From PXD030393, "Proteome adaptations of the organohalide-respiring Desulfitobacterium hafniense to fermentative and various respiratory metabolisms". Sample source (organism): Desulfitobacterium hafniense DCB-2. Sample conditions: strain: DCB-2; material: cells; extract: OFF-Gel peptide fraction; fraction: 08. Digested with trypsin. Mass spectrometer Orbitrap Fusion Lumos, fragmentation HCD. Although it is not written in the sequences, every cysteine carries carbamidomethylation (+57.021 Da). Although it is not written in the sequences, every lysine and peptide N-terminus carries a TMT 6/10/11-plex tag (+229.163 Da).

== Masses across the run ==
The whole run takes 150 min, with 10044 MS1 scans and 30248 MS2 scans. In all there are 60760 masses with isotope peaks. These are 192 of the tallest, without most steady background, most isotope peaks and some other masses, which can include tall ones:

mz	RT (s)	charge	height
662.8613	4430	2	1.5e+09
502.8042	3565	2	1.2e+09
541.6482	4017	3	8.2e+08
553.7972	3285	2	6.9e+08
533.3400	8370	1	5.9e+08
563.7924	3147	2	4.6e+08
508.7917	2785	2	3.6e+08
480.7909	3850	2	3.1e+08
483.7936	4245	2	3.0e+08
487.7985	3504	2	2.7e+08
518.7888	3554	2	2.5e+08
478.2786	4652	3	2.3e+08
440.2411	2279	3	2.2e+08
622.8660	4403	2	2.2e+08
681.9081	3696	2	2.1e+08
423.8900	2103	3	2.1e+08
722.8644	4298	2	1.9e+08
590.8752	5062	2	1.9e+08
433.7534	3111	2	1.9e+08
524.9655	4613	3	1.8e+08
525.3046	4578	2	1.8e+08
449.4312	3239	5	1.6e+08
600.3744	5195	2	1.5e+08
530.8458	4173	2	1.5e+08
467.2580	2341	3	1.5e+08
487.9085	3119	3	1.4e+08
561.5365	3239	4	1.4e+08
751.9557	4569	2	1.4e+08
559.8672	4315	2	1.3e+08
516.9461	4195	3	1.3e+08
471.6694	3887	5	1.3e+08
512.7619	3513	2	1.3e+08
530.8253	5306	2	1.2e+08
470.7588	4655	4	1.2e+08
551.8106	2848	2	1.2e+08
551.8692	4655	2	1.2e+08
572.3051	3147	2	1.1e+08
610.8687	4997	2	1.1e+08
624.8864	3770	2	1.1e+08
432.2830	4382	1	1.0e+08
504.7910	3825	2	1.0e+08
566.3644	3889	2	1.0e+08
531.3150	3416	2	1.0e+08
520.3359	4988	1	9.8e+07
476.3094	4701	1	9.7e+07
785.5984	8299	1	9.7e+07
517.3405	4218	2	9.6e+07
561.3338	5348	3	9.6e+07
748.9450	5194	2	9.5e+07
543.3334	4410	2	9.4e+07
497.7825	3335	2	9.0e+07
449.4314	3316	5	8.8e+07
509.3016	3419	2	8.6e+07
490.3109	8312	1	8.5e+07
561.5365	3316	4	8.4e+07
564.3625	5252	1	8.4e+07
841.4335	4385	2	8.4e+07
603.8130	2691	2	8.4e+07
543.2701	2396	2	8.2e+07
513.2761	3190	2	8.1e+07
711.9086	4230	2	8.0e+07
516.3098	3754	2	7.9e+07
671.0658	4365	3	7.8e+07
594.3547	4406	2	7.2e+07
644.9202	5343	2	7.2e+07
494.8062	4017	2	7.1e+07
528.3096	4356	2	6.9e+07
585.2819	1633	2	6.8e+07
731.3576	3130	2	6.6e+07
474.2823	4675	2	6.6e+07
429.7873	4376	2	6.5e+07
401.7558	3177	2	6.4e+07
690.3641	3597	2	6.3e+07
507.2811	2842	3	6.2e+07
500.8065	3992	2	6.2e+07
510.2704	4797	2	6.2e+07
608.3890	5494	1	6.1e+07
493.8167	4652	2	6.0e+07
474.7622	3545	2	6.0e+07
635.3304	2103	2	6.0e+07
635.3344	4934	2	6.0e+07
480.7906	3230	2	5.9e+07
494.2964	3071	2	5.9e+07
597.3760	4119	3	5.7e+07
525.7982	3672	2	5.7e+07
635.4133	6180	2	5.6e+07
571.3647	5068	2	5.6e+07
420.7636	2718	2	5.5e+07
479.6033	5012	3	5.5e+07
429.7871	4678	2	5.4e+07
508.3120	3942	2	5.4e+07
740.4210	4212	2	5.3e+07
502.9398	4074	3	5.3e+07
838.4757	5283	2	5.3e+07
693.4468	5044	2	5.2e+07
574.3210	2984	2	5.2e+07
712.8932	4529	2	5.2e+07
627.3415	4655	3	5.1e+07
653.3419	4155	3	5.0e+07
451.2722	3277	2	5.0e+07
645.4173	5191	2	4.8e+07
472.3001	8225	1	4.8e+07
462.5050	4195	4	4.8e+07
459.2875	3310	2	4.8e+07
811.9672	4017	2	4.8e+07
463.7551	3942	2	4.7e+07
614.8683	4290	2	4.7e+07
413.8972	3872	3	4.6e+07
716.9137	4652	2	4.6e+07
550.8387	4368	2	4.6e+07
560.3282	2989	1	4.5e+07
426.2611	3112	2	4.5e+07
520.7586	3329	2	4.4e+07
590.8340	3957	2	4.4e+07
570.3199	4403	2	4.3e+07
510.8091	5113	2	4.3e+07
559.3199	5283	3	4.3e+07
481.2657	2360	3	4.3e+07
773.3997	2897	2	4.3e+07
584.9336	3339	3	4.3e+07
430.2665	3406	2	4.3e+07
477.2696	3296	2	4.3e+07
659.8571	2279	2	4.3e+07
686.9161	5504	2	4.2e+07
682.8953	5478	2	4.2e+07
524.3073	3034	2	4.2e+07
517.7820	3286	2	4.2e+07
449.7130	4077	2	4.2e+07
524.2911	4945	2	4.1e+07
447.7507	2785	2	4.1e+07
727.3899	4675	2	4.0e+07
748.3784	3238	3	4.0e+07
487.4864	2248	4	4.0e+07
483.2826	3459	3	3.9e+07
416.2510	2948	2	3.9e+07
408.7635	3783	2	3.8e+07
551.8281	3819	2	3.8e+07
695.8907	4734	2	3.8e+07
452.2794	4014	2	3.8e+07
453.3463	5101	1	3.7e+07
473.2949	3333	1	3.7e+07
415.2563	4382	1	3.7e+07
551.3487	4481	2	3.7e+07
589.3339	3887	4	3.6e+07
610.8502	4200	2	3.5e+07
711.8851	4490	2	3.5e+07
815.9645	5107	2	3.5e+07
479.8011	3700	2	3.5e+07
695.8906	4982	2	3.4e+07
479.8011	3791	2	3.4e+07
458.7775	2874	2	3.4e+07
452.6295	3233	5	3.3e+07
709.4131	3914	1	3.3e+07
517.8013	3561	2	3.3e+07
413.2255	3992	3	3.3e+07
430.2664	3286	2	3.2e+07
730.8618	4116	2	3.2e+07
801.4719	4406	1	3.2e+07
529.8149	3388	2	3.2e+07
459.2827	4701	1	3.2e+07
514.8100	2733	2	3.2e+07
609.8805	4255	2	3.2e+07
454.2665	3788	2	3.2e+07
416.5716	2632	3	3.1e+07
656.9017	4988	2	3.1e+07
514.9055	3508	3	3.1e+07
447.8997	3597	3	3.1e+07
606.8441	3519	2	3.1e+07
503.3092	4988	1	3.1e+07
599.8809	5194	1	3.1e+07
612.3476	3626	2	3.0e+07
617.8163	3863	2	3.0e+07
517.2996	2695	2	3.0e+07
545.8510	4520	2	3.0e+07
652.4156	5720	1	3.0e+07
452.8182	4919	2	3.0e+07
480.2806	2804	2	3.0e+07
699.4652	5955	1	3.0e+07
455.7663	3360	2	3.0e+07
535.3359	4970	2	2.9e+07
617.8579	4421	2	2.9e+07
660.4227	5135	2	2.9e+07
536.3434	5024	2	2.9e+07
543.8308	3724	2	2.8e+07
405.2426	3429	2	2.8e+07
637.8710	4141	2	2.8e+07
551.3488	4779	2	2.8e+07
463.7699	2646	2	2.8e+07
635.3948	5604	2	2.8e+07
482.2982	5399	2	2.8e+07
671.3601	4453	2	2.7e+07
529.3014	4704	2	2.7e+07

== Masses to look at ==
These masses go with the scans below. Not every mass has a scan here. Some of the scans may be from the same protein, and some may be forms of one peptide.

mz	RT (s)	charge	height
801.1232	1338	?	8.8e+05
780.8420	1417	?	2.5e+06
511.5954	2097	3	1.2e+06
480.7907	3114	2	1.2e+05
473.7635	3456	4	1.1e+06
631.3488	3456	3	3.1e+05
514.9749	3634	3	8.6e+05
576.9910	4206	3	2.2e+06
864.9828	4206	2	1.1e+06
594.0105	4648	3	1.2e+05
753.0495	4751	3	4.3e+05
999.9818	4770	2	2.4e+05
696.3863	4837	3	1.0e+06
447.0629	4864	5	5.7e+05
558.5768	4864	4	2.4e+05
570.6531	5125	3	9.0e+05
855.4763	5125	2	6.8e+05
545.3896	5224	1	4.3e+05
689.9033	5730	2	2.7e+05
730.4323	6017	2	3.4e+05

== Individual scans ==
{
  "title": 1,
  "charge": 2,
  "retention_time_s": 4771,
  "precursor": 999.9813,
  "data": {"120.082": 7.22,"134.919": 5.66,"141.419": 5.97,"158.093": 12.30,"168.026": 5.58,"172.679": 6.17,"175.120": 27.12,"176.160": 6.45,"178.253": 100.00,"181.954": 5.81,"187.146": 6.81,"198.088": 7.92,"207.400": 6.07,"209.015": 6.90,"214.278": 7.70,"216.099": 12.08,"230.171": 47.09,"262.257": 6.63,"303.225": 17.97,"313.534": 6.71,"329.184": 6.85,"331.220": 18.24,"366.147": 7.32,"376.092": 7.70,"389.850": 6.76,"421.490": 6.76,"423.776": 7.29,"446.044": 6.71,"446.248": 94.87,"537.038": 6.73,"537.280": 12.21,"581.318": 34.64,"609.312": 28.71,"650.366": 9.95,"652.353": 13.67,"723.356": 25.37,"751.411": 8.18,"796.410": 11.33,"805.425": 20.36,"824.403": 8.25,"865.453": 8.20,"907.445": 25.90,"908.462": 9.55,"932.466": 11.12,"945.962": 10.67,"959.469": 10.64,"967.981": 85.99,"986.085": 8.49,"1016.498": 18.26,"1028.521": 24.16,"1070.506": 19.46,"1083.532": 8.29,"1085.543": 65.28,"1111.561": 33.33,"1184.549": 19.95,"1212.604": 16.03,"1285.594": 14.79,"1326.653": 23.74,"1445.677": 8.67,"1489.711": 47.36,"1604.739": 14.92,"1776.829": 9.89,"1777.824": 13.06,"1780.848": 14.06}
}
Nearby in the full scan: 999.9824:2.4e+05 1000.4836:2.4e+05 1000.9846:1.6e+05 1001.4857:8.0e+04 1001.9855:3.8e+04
Peak labels: 175.120 y1, 537.280 y4, 650.366 y5, 751.411 y6, 865.453 y7, 1028.521 y8, 331.220 b1, 446.248 b2, 609.312 b3, 723.356 b4, 824.403 b5, 158.093 y1-17, 1111.561 y9-64, 1212.604 y10-64, 1326.653 y11-64, 1489.711 y12-64, 1604.739 y13-64, 907.445 b6-64, 1070.506 b7-64, 1184.549 b8-64, 1285.594 b9-64, 303.225 a1, 581.318 a3, 796.410 a5, 967.981 prec-64^2, 329.184 int(NTI), 120.082 Imm-F, 230.171 tag ion
Sequence: TDYNTM[Oxidation]YNTIQSFR
Posterior probability: 99%

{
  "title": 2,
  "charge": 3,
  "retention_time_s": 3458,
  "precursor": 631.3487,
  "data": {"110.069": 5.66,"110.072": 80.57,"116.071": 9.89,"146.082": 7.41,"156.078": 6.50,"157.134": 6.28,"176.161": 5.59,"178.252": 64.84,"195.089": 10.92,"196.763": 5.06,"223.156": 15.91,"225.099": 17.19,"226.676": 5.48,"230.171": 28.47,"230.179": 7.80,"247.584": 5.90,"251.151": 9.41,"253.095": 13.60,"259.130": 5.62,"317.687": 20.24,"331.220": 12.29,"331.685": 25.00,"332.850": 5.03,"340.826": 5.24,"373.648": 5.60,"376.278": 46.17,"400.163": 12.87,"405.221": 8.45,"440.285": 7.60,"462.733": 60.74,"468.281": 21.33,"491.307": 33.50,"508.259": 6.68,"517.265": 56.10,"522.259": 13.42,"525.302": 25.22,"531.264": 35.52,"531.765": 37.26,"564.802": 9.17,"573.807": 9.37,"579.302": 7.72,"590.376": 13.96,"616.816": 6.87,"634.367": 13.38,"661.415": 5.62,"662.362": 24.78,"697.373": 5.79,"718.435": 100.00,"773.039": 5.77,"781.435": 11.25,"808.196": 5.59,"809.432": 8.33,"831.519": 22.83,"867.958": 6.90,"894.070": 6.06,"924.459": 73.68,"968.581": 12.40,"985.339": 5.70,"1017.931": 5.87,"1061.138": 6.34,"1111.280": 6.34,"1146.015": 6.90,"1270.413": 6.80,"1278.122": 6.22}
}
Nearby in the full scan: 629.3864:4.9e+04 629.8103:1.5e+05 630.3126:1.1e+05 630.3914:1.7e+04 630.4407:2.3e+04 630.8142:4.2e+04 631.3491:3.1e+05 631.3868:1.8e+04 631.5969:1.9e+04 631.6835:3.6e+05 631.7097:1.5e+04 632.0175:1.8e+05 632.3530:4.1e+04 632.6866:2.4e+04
Peak labels: 376.278 y1, 491.307 y2, 590.376 y3, 661.415 y4, 718.435 y5, 831.519 y6, 968.581 y7, 331.220 b1, 468.281 b2, 525.302 b3, 662.362 b4, 331.685 b4^2, 809.432 b5, 405.221 b5^2, 924.459 b6, 462.733 b6^2, 531.264 b7^2, 522.259 b7-18^2, 440.285 a2, 634.367 a4, 781.435 a5, 195.089 int(HG), 223.156 int(HI-28), 225.099 int(DH-28), 251.151 int(HI), 253.095 int(DH), 400.163 int(HFD), 110.072 Imm-H, 230.171 tag ion, 531.765 b7^2+i
Sequence: THGHFDHIGAVDK
Posterior probability: 99%

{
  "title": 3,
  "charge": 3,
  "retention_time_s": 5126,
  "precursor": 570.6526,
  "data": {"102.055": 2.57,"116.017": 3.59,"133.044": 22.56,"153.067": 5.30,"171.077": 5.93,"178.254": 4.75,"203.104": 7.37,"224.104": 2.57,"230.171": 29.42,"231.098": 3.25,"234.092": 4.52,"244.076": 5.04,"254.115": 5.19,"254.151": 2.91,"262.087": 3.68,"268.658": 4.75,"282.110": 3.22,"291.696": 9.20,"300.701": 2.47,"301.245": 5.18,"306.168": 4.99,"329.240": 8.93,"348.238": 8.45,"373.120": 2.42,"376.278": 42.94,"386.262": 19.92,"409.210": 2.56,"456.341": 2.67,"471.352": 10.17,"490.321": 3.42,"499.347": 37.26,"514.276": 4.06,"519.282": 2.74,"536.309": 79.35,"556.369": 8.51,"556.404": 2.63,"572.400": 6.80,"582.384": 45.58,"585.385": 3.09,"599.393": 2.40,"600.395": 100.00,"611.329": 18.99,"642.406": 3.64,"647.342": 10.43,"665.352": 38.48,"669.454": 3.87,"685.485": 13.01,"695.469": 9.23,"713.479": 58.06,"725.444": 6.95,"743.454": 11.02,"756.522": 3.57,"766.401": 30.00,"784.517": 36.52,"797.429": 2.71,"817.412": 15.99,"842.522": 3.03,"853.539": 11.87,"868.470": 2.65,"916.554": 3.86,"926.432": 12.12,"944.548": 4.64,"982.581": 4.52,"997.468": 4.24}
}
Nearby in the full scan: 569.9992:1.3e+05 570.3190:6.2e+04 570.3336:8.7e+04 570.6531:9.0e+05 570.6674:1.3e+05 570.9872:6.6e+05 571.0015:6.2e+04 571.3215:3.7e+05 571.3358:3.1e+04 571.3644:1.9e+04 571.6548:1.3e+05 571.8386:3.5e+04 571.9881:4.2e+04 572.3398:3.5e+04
Peak labels: 376.278 y1, 536.309 y2, 268.658 y2^2, 665.352 y3, 766.401 y4, 926.432 y5, 997.468 y6, 329.240 b1, 386.262 b2, 499.347 b3, 600.395 b4, 713.479 b5, 784.517 b6, 944.548 b7, 519.282 y2-17, 647.342 y3-18, 582.384 b4-18, 695.469 b5-18, 301.245 a1, 471.352 a3, 572.400 a4, 685.485 a5, 756.522 a6, 916.554 a7, 203.104 int(TE-28), 231.098 int(TE), 234.092 int(CT-28), 244.076 int(CT-18), 262.087 int(CT), 102.055 Imm-E, 133.044 Imm-C(cam), 230.171 tag ion
Sequence: VGITLACTECK
Posterior probability: 99%

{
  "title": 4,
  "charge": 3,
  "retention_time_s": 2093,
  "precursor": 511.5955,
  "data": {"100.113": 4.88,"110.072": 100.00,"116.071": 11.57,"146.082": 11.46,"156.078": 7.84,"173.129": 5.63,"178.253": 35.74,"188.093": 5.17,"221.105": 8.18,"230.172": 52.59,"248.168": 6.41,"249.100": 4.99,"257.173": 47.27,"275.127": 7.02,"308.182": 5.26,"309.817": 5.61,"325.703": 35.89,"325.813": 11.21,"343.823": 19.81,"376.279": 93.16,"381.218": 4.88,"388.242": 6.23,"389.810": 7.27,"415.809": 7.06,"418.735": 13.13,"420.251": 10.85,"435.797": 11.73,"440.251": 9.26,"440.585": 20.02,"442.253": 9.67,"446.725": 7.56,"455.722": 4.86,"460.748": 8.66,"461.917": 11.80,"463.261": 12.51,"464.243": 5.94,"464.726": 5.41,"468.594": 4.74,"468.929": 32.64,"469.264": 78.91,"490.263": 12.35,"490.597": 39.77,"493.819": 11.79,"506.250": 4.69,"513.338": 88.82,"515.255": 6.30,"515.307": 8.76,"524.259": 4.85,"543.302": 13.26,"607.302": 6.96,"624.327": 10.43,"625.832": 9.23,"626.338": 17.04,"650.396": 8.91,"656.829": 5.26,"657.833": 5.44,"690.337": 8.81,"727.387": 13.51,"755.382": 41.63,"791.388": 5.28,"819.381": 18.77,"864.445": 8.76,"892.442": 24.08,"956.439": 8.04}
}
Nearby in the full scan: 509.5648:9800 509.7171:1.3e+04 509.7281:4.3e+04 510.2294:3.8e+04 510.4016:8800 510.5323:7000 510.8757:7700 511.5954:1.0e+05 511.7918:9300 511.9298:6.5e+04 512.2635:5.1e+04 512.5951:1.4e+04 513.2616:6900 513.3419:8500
Peak labels: 376.279 y1, 513.338 y2, 257.173 y2^2, 650.396 y3, 325.703 y3^2, 506.250 b2, 607.302 b3, 381.218 y4-18^2, 442.253 b2-64, 543.302 b3-64, 690.337 b4-64, 819.381 b5-64, 956.439 b6-64, 490.263 prec-64^3, 110.072 Imm-H, 230.172 tag ion
Sequence: M[Oxidation]ETM[Oxidation]EHHK
Posterior probability: 98%

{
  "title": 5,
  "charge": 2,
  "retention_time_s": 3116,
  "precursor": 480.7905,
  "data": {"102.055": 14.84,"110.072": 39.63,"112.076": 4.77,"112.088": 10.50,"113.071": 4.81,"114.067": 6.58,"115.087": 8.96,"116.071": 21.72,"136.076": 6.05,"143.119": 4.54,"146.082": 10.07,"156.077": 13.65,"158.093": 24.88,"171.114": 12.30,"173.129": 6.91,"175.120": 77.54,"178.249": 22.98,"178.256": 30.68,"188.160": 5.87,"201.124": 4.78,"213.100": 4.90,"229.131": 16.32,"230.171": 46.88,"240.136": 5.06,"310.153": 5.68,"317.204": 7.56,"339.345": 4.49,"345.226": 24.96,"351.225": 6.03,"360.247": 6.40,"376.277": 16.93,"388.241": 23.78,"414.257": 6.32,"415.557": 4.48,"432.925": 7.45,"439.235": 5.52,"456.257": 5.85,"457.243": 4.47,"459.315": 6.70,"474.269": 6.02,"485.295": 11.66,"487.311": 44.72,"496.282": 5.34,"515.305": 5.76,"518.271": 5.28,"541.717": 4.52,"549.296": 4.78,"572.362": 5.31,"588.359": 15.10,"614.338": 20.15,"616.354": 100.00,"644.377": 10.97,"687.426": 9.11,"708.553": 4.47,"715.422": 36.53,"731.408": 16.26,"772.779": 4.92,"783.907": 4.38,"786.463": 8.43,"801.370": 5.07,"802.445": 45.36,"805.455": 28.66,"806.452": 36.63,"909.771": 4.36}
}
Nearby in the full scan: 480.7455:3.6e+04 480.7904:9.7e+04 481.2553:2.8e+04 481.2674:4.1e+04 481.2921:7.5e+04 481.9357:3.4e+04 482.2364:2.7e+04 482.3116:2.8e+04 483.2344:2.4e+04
Peak labels: 175.120 y1, 345.226 y3, 474.269 y4, 644.377 y6, 317.204 b1, 388.241 b2, 487.311 b3, 616.354 b4, 715.422 b5, 786.463 b6, 158.093 y1-17, 229.131 y2-17, 456.257 y4-18, 457.243 y4-17, 360.247 a2, 459.315 a3, 588.359 a4, 687.426 a5, 143.119 int(AV-28), 171.114 int(AV), 112.088 Imm-R-17, 230.171 tag ion
Sequence: SAVQ[Deamidated]VAR
Posterior probability: 99%

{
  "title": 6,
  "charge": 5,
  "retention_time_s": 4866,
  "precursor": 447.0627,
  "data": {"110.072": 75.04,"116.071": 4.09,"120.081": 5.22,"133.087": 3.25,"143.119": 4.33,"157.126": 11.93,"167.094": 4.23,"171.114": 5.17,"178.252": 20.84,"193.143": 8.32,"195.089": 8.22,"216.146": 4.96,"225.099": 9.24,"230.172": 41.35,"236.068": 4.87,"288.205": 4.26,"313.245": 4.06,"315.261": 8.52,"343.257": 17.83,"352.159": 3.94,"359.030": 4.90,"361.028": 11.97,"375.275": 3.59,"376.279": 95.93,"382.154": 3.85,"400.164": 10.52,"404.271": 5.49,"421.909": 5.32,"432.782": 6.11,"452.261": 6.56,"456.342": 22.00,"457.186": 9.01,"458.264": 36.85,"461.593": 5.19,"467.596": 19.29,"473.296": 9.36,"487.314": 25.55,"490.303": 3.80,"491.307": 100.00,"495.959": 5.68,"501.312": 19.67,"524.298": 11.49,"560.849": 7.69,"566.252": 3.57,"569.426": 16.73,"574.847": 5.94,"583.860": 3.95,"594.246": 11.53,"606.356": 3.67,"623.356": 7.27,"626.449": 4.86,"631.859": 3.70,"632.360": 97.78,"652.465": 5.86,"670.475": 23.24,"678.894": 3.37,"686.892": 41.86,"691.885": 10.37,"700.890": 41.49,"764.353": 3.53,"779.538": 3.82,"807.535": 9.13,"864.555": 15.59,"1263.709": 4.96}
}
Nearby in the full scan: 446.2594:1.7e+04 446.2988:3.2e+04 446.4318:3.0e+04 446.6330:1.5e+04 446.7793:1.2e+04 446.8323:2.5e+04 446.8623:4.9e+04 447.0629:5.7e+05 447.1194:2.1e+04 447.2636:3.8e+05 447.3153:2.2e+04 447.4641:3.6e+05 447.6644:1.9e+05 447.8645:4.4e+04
Relative to scan 2, this peptide measures about 339.25 Da heavier. Shared peaks include scan 2's y1 and y2. Moved by the same mass, divided by the ion's charge: scan 2's b1 to 670.475 (b4 here), b2 to 807.535 (b5 here), b3 to 864.555 (b6 here), b4^2 to 501.312 (b7^2 here), b5^2 to 574.847 (b8^2 here).
Peak labels: 376.279 y1, 491.307 y2, 343.257 b1, 456.342 b2, 569.426 b3, 670.475 b4, 807.535 b5, 404.271 b5^2, 864.555 b6, 432.782 b6^2, 501.312 b7^2, 574.847 b8^2, 1263.709 b9, 632.360 b9^2, 421.909 b9^3, 700.890 b10^2, 467.596 b10^3, 524.298 b12^3, 473.296 y2-18, 652.465 b4-18, 623.356 b9-18^2, 691.885 b10-18^2, 315.261 a1, 779.538 a5, 143.119 int(IG-28), 167.094 int(HG-28), 171.114 int(IG), 195.089 int(HG), 400.164 int(HFD), 457.186 int(GHFD), 110.072 Imm-H, 120.081 Imm-F, 230.172 tag ion
Sequence: ILLTHGHFDHIGAVDK
Posterior probability: 99%

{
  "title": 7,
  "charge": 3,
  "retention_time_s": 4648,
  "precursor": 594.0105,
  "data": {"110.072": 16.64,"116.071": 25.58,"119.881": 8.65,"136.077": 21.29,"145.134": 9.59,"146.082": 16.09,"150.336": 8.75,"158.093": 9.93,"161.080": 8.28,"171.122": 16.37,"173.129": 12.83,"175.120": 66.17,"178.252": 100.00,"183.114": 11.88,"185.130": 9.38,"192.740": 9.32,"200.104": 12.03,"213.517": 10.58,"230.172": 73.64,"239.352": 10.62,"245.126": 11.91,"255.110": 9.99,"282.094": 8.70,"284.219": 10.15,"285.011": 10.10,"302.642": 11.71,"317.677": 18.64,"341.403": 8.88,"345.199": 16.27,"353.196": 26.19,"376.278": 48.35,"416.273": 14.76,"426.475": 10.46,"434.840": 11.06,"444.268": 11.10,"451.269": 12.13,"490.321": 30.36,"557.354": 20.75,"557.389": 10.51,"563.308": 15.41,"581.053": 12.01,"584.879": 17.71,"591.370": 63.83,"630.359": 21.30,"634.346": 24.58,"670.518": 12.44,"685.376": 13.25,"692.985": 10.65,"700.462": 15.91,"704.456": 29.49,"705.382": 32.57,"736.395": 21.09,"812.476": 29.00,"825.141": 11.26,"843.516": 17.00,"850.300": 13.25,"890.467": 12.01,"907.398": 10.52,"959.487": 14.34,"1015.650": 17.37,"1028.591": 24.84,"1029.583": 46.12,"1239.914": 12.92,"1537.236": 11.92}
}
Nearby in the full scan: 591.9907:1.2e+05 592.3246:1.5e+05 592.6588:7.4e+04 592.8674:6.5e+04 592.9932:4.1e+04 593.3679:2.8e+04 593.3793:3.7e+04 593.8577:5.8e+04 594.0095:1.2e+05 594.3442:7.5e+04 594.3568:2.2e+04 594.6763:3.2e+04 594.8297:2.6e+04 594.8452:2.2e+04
Peak labels: 376.278 y1, 490.321 y2, 591.370 y3, 704.456 y4, 563.308 b3, 634.346 b4, 705.382 b5, 890.467 b7, 959.487 b8-18, 230.172 tag ion
Sequence: AVM[Dioxidation]AAQGSVLTNK
Posterior probability: 85%
Not ruled out: another sequence or form (prob. 15%)

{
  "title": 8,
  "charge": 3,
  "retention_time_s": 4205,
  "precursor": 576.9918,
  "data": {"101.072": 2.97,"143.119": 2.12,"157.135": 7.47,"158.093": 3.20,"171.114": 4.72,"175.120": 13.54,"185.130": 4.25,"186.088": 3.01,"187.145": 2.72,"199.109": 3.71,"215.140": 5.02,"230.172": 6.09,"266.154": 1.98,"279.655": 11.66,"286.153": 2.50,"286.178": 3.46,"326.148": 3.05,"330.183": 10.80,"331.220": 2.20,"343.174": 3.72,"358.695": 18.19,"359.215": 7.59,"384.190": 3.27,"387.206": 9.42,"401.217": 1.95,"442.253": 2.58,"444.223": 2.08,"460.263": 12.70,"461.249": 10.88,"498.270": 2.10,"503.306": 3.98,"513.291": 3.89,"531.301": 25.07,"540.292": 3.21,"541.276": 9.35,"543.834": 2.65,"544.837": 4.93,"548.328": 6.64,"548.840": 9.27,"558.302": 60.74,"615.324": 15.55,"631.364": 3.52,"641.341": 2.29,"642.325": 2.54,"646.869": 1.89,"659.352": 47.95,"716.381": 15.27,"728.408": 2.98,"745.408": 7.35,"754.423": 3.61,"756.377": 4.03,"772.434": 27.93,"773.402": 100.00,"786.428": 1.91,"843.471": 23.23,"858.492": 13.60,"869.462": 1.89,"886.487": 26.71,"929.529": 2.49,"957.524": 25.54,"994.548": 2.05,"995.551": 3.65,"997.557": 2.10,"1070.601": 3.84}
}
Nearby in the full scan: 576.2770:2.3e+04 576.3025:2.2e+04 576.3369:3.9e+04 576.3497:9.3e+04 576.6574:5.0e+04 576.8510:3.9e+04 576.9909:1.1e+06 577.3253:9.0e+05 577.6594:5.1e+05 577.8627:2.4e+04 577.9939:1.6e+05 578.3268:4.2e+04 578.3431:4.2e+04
Peak labels: 175.120 y1, 461.249 y4, 558.302 y5, 279.655 y5^2, 772.434 y7, 843.471 y8, 359.215 b1, 460.263 b2, 531.301 b3, 716.381 b5, 773.402 b6, 886.487 b7, 957.524 b8, 1070.601 b9, 158.093 y1-17, 286.153 y2-17, 343.174 y3-17, 444.223 y4-17, 540.292 y5-18, 541.276 y5-17, 754.423 y7-18, 442.253 b2-18, 513.291 b3-18, 756.377 b6-17, 869.462 b7-17, 331.220 a1, 503.306 a3, 745.408 a6, 858.492 a7, 929.529 a8, 143.119 int(GL-28), 157.135 int(LA-28), 171.114 int(GL), 185.130 int(LA), 186.088 int(QG), 187.145 int(IT-28), 199.109 int(TP), 215.140 int(IT), 286.178 int(AIT), 384.190 int(PTGQ), 101.072 Imm-Q, 230.172 tag ion
Sequence: ETAQGGLAITPTGQR
Posterior probability: 99%

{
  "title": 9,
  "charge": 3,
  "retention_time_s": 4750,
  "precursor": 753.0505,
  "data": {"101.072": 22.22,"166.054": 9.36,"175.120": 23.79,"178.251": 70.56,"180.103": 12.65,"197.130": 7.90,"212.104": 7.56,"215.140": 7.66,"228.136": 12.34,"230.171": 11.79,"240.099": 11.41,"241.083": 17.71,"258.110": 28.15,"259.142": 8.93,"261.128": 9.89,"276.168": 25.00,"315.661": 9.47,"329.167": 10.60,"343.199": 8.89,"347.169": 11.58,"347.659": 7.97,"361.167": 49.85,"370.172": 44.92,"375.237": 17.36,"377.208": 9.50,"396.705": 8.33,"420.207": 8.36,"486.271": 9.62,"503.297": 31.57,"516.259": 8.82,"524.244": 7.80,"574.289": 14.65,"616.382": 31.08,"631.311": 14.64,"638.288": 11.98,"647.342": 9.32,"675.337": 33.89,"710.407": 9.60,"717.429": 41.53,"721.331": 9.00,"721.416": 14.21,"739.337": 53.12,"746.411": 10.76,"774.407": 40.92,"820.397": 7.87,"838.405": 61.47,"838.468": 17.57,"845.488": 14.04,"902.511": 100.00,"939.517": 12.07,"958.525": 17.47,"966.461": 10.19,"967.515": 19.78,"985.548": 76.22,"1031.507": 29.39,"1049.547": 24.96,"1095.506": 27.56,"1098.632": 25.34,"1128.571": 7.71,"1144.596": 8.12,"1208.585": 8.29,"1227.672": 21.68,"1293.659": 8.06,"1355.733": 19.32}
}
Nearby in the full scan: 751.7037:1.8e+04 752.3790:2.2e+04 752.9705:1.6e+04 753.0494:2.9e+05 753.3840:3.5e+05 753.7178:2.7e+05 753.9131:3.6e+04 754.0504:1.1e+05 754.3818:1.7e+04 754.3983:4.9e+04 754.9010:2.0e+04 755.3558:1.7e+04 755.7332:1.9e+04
Peak labels: 175.120 y1, 276.168 y2, 375.237 y3, 503.297 y4, 616.382 y5, 717.429 y6, 845.488 y7, 902.511 y8, 1049.547 y9, 524.244 b2, 638.288 b3, 739.337 b4, 838.405 b5, 966.461 b6, 1095.506 b7, 1208.585 b8, 259.142 y2-17, 486.271 y4-17, 985.548 y9-64, 1098.632 y10-64, 1227.672 y11-64, 1355.733 y12-64, 721.331 b4-18, 820.397 b5-18, 197.130 int(TL-18), 215.140 int(TL), 228.136 int(VQ), 240.099 int(QE-18), 258.110 int(QE), 261.128 int(IM[Oxidation]), 343.199 int(QTL), 101.072 Imm-Q, 230.171 tag ion
Sequence: MM[Dioxidation]NTVQEIM[Oxidation]GQTLQVTR
Posterior probability: 65%
Not ruled out: M[Dioxidation]MNTVQEIM[Oxidation]GQTLQVTR (prob. 25%)
The peaks do not settle the modification site.

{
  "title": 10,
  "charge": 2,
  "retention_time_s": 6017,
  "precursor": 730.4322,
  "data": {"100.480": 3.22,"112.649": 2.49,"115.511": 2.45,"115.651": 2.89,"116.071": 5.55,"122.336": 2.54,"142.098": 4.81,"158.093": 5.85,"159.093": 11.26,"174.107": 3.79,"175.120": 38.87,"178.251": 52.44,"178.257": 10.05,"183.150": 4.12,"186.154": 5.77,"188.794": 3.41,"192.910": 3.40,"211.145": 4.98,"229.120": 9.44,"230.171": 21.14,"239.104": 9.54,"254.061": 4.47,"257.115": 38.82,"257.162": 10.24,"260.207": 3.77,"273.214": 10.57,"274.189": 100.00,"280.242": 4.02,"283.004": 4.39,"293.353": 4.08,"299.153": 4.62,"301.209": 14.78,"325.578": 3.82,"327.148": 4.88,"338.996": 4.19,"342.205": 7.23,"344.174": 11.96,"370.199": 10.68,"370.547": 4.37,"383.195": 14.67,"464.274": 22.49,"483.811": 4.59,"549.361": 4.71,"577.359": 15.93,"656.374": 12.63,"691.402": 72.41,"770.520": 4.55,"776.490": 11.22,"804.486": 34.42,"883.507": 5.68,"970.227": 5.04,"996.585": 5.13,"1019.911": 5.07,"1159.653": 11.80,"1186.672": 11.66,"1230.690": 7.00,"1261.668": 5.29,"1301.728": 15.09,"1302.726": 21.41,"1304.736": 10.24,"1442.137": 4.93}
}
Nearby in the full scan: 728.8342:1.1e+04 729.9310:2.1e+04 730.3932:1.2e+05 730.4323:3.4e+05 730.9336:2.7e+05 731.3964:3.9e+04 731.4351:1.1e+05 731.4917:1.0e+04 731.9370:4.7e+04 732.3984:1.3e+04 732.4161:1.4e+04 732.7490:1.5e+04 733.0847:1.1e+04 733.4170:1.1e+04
Peak labels: 175.120 y1, 274.189 y2, 656.374 y6, 883.507 y8, 996.585 y9, 1159.653 y10, 301.209 b1, 464.274 b2, 577.359 b3, 691.402 b4, 804.486 b5, 1186.672 b9, 158.093 y1-17, 257.162 y2-17, 273.214 a1, 549.361 a3, 776.490 a5, 183.150 int(IP-28), 211.145 int(IP), 383.195 int(PLGD), 230.171 tag ion
Sequence: AYLNIPLGDVR
Posterior probability: 99%

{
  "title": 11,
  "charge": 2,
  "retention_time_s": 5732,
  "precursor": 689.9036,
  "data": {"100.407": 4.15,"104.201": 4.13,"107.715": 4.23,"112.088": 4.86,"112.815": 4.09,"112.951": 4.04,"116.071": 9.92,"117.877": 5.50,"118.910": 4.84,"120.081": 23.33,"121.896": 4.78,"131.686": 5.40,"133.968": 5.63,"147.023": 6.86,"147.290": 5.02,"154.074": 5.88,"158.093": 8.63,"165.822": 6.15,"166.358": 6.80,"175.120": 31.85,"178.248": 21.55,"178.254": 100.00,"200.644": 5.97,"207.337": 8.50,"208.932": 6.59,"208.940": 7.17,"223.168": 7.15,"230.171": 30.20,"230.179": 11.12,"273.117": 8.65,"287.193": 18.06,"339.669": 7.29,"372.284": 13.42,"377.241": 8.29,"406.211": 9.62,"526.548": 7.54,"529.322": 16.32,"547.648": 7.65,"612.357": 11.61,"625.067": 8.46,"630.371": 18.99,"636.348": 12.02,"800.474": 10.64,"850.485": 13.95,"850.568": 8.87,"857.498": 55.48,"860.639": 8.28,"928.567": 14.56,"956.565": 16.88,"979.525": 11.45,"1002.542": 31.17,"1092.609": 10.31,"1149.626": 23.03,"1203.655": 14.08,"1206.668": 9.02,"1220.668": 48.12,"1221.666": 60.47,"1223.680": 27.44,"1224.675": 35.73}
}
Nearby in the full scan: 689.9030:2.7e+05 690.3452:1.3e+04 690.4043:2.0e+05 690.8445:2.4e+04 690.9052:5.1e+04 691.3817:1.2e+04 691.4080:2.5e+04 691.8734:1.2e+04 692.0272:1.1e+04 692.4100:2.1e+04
Peak labels: no assignments
Sequence: no peptide assigned

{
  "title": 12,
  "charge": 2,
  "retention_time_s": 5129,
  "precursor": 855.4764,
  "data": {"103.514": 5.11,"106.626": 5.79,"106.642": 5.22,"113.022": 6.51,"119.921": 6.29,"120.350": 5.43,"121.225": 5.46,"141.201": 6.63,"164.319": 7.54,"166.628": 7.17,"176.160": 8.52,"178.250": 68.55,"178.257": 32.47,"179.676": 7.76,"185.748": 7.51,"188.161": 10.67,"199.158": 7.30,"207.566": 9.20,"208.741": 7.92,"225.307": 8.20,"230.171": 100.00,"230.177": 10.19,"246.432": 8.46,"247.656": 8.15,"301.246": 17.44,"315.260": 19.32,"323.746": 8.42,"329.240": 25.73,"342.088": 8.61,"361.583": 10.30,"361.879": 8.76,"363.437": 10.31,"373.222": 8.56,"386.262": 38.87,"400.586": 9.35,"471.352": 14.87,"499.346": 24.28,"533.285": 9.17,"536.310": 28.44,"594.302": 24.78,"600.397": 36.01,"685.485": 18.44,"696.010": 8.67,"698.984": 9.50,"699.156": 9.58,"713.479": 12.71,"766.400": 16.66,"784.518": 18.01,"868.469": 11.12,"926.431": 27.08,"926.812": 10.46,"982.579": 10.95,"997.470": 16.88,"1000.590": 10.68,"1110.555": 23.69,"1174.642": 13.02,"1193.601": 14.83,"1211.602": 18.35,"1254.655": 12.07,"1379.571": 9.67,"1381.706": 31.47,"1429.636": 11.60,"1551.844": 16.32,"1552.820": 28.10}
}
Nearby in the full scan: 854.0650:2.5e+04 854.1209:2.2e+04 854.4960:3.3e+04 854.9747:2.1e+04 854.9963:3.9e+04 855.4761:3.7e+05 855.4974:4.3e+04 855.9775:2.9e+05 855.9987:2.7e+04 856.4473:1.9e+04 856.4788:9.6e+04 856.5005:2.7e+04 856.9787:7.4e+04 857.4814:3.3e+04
Same neutral mass as scan 3, at another charge and at about the same time. Recurring here: that scan's b3, b4, b5, b6, y2, y4, y5 and y6.
Peak labels: 536.310 y2, 766.400 y4, 926.431 y5, 997.470 y6, 1110.555 y7, 1211.602 y8, 1381.706 y10, 329.240 b1, 386.262 b2, 499.346 b3, 600.397 b4, 713.479 b5, 784.518 b6, 1174.642 b9, 1193.601 y8-18, 301.246 a1, 471.352 a3, 685.485 a5, 230.171 tag ion
Sequence: VGITLACTECK
Posterior probability: 99%

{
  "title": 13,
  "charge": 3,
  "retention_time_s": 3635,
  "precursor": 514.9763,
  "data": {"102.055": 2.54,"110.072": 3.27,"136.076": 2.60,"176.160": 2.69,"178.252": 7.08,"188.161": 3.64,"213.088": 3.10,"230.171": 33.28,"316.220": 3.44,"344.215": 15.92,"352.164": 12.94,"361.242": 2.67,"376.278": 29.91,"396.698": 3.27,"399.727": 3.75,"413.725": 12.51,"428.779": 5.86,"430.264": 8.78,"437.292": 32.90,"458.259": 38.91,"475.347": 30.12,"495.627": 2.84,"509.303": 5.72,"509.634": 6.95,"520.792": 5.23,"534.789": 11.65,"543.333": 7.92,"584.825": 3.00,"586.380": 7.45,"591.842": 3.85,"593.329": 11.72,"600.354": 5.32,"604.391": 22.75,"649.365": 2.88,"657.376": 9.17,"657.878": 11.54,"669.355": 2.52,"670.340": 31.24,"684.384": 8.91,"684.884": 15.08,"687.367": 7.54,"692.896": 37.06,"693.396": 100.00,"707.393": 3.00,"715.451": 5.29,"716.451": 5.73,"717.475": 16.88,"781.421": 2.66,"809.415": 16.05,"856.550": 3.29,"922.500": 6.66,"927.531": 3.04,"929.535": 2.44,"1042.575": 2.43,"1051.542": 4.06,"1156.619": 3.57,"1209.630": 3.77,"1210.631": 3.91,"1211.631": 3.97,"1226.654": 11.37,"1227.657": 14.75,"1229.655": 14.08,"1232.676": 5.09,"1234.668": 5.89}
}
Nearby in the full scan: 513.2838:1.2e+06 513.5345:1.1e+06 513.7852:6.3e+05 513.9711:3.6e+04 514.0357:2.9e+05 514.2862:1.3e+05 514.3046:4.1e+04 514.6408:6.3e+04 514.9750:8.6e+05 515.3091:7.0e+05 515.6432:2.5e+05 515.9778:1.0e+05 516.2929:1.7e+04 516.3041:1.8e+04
Peak labels: 376.278 y1, 475.347 y2, 604.391 y3, 717.475 y4, 437.292 y5^2, 543.333 y7^2, 600.354 y8^2, 344.215 b1, 458.259 b2, 670.340 b4, 413.725 b5^2, 534.789 b7^2, 586.380 y3-18, 856.550 y5-17, 428.779 y5-17^2, 591.842 y8-17^2, 809.415 b5-17, 922.500 b6-17, 1051.542 b7-17, 316.220 a1, 430.264 a2, 509.303 prec-17^3, 213.088 int(PD), 102.055 Imm-E, 230.171 tag ion, 509.634 prec-17^3+i
Sequence: NNPDRLEVK
Posterior probability: 99%

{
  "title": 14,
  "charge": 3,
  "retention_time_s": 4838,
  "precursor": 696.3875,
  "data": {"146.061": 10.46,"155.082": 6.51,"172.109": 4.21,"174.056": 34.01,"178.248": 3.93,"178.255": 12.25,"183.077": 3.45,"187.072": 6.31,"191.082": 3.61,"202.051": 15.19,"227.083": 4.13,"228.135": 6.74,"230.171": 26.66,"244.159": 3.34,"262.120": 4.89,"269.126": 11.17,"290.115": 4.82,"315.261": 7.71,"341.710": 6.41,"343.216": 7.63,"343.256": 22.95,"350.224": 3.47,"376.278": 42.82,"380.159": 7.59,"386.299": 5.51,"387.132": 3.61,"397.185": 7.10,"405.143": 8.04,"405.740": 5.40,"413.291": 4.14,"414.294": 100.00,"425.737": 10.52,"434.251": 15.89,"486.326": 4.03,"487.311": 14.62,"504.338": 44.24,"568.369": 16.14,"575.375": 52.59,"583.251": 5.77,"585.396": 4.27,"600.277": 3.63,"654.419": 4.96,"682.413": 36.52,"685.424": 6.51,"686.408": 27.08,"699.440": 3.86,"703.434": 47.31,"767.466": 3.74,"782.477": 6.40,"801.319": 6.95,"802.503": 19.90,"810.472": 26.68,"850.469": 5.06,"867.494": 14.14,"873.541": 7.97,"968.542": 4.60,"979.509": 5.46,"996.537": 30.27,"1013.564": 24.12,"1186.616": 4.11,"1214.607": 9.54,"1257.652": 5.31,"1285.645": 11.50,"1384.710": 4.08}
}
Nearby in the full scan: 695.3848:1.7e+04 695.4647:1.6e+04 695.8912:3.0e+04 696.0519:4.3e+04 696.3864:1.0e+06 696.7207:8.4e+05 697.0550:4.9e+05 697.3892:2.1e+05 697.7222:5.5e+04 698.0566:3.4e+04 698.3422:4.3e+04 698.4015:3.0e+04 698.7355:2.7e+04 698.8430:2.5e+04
Peak labels: 376.278 y1, 504.338 y2, 575.375 y3, 703.434 y4, 802.503 y5, 873.541 y6, 343.256 b1, 414.294 b2, 568.369 b4, 682.413 b5, 810.472 b6, 867.494 b7, 996.537 b8, 1214.607 b9, 1285.645 b10, 1384.710 b11, 486.326 y2-18, 487.311 y2-17, 244.159 y2-17^2, 685.424 y4-18, 686.408 y4-17, 850.469 b7-17, 979.509 b8-17, 315.261 a1, 386.299 a2, 654.419 a5, 782.477 a6, 968.542 a8, 1186.616 a9, 1257.652 a10, 155.082 int(PG), 187.072 int(GE), 228.135 int(VQ), 262.120 int(W[Dioxidation]A-28), 269.126 int(PGN), 290.115 int(W[Dioxidation]A), 387.132 int(GEW[Dioxidation]-18), 397.185 int(PGNQ), 405.143 int(GEW[Dioxidation]), 583.251 int(PGNQGE), 230.171 tag ion
Sequence: LAPGNQGEW[Dioxidation]AVQAQK
Posterior probability: 90%

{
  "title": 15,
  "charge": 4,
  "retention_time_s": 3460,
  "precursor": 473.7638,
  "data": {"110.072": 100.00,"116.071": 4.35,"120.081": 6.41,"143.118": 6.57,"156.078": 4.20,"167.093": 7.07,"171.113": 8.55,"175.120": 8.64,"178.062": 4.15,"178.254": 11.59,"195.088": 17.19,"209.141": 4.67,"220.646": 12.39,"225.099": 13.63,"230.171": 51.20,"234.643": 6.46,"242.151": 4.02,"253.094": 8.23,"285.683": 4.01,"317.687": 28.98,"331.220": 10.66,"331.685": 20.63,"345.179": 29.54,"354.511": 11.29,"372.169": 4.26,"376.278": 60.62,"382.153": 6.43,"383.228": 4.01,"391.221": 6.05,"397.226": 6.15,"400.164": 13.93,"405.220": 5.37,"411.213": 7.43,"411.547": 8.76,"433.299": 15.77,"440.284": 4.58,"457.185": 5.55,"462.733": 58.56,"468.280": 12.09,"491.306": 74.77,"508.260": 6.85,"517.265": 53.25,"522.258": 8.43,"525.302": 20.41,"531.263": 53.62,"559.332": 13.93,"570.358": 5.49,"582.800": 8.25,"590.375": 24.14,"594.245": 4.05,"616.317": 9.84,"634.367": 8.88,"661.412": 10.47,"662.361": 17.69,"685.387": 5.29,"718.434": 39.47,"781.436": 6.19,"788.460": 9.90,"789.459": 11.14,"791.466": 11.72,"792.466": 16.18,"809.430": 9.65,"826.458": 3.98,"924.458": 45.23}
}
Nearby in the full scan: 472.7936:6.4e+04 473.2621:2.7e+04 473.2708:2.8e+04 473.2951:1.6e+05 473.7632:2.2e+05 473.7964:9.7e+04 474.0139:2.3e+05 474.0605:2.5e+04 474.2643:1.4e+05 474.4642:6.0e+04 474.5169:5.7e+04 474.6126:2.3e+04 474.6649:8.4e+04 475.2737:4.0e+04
Same neutral mass as scan 2, at another charge and at about the same time. Shared peaks include scan 2's b6, b6^2, b7^2, y1, y2, y3, y4 and y5.
Peak labels: 376.278 y1, 491.306 y2, 590.375 y3, 661.412 y4, 718.434 y5, 331.220 b1, 468.280 b2, 234.643 b2^2, 525.302 b3, 662.361 b4, 331.685 b4^2, 809.430 b5, 405.220 b5^2, 924.458 b6, 462.733 b6^2, 531.263 b7^2, 354.511 b7^3, 616.317 b9^2, 411.213 b9^3, 522.258 b7-18^2, 440.284 a2, 634.367 a4, 781.436 a5, 143.118 int(IG-28), 167.093 int(HG-28), 171.113 int(IG), 195.088 int(HG), 225.099 int(DH-28), 242.151 int(IGA), 253.094 int(DH), 400.164 int(HFD), 457.185 int(GHFD), 110.072 Imm-H, 120.081 Imm-F, 230.171 tag ion, 411.547 b9^3+i
Sequence: THGHFDHIGAVDK
Posterior probability: 99%

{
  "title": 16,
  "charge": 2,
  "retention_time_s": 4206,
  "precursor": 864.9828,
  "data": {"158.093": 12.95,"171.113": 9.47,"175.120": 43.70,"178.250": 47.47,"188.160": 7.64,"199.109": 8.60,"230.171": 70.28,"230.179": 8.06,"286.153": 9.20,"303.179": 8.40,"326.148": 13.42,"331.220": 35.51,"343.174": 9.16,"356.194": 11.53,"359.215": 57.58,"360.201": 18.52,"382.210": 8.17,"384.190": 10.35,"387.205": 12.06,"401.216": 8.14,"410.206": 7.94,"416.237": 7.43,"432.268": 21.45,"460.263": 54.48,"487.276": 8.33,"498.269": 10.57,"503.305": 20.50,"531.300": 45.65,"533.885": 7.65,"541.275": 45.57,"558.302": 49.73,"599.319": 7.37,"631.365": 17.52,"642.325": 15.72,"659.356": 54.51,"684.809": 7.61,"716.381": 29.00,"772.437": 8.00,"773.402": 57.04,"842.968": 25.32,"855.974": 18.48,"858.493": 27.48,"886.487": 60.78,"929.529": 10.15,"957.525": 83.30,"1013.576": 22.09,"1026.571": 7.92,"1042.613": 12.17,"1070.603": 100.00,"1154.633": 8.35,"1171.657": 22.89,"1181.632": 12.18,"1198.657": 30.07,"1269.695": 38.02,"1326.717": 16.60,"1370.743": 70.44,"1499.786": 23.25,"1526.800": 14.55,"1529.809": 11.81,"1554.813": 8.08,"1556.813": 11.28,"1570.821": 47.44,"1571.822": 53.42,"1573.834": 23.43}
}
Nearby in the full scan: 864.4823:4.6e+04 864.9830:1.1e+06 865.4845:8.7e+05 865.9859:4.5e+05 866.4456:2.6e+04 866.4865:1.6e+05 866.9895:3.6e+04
Same neutral mass as scan 8, at another charge and at about the same time. Recurring here: that scan's b5, b6, b7, b8, b9, y1, y5 and y7.
Peak labels: 175.120 y1, 303.179 y2, 360.201 y3, 558.302 y5, 772.437 y7, 1013.576 y10, 1198.657 y12, 1269.695 y13, 1370.743 y14, 359.215 b1, 460.263 b2, 531.300 b3, 659.356 b4, 716.381 b5, 773.402 b6, 886.487 b7, 957.525 b8, 1070.603 b9, 1171.657 b10, 158.093 y1-17, 286.153 y2-17, 343.174 y3-17, 541.275 y5-17, 1181.632 y12-17, 1154.633 b10-17, 331.220 a1, 432.268 a2, 503.305 a3, 631.365 a4, 858.493 a7, 929.529 a8, 1042.613 a9, 855.974 prec-18^2, 171.113 int(GL), 199.109 int(TP), 356.194 int(QGGL), 384.190 int(PTGQ), 230.171 tag ion
Sequence: ETAQGGLAITPTGQR
Posterior probability: 99%

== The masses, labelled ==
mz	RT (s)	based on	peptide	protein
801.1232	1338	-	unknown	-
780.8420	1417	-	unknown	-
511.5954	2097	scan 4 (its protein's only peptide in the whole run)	M[Oxidation]ETM[Oxidation]EHHK	Abortive infection protein (B8G1K7) (rests on one peptide)
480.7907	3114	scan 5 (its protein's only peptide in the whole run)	SAVQ[Deamidated]VAR	Endoribonuclease L-PSP (B8G261) (rests on one peptide)
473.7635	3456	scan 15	THGHFDHIGAVDK	Beta-lactamase domain protein (B8FQT7)
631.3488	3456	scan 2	THGHFDHIGAVDK	Beta-lactamase domain protein (B8FQT7)
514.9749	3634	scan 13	NNPDRLEVK	rpmG
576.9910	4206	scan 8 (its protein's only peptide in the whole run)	ETAQGGLAITPTGQR	L-serine dehydratase (B8FS63) (rests on one peptide)
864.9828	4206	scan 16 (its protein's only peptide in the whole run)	ETAQGGLAITPTGQR	L-serine dehydratase (B8FS63) (rests on one peptide)
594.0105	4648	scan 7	AVM[Dioxidation]AAQGSVLTNK	glyA
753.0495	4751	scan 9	MM[Dioxidation]NTVQEIM[Oxidation]GQTLQVTR (site uncertain)	GntR domain protein (B8FWM2)
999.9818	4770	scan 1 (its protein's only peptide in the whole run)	TDYNTM[Oxidation]YNTIQSFR	Flagellar hook-associated protein 2 (B8FTT2) (rests on one peptide)
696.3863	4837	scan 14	LAPGNQGEW[Dioxidation]AVQAQK	Major membrane immunogen, membrane-anchored lipoprotein (B8FP30)
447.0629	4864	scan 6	ILLTHGHFDHIGAVDK	Beta-lactamase domain protein (B8FQT7)
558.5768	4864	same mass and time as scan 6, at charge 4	ILLTHGHFDHIGAVDK	Beta-lactamase domain protein (B8FQT7)
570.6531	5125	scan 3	VGITLACTECK	rpmG
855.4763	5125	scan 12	VGITLACTECK	rpmG
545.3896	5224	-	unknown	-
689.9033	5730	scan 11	unknown	-
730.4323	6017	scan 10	AYLNIPLGDVR	Radical SAM domain protein (B8G2L8)

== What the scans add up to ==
- Scans 2, 6 and 15: 2 peptides of Beta-lactamase domain protein (Dhaf_3607, B8FQT7). These scans cover residues 51-66 of its 205 residues.
- Scans 3, 12 and 13: 2 peptides of Large ribosomal subunit protein bL33 (rpmG, Q250Q1). These scans cover residues 3-13 and 25-33 of its 49 residues.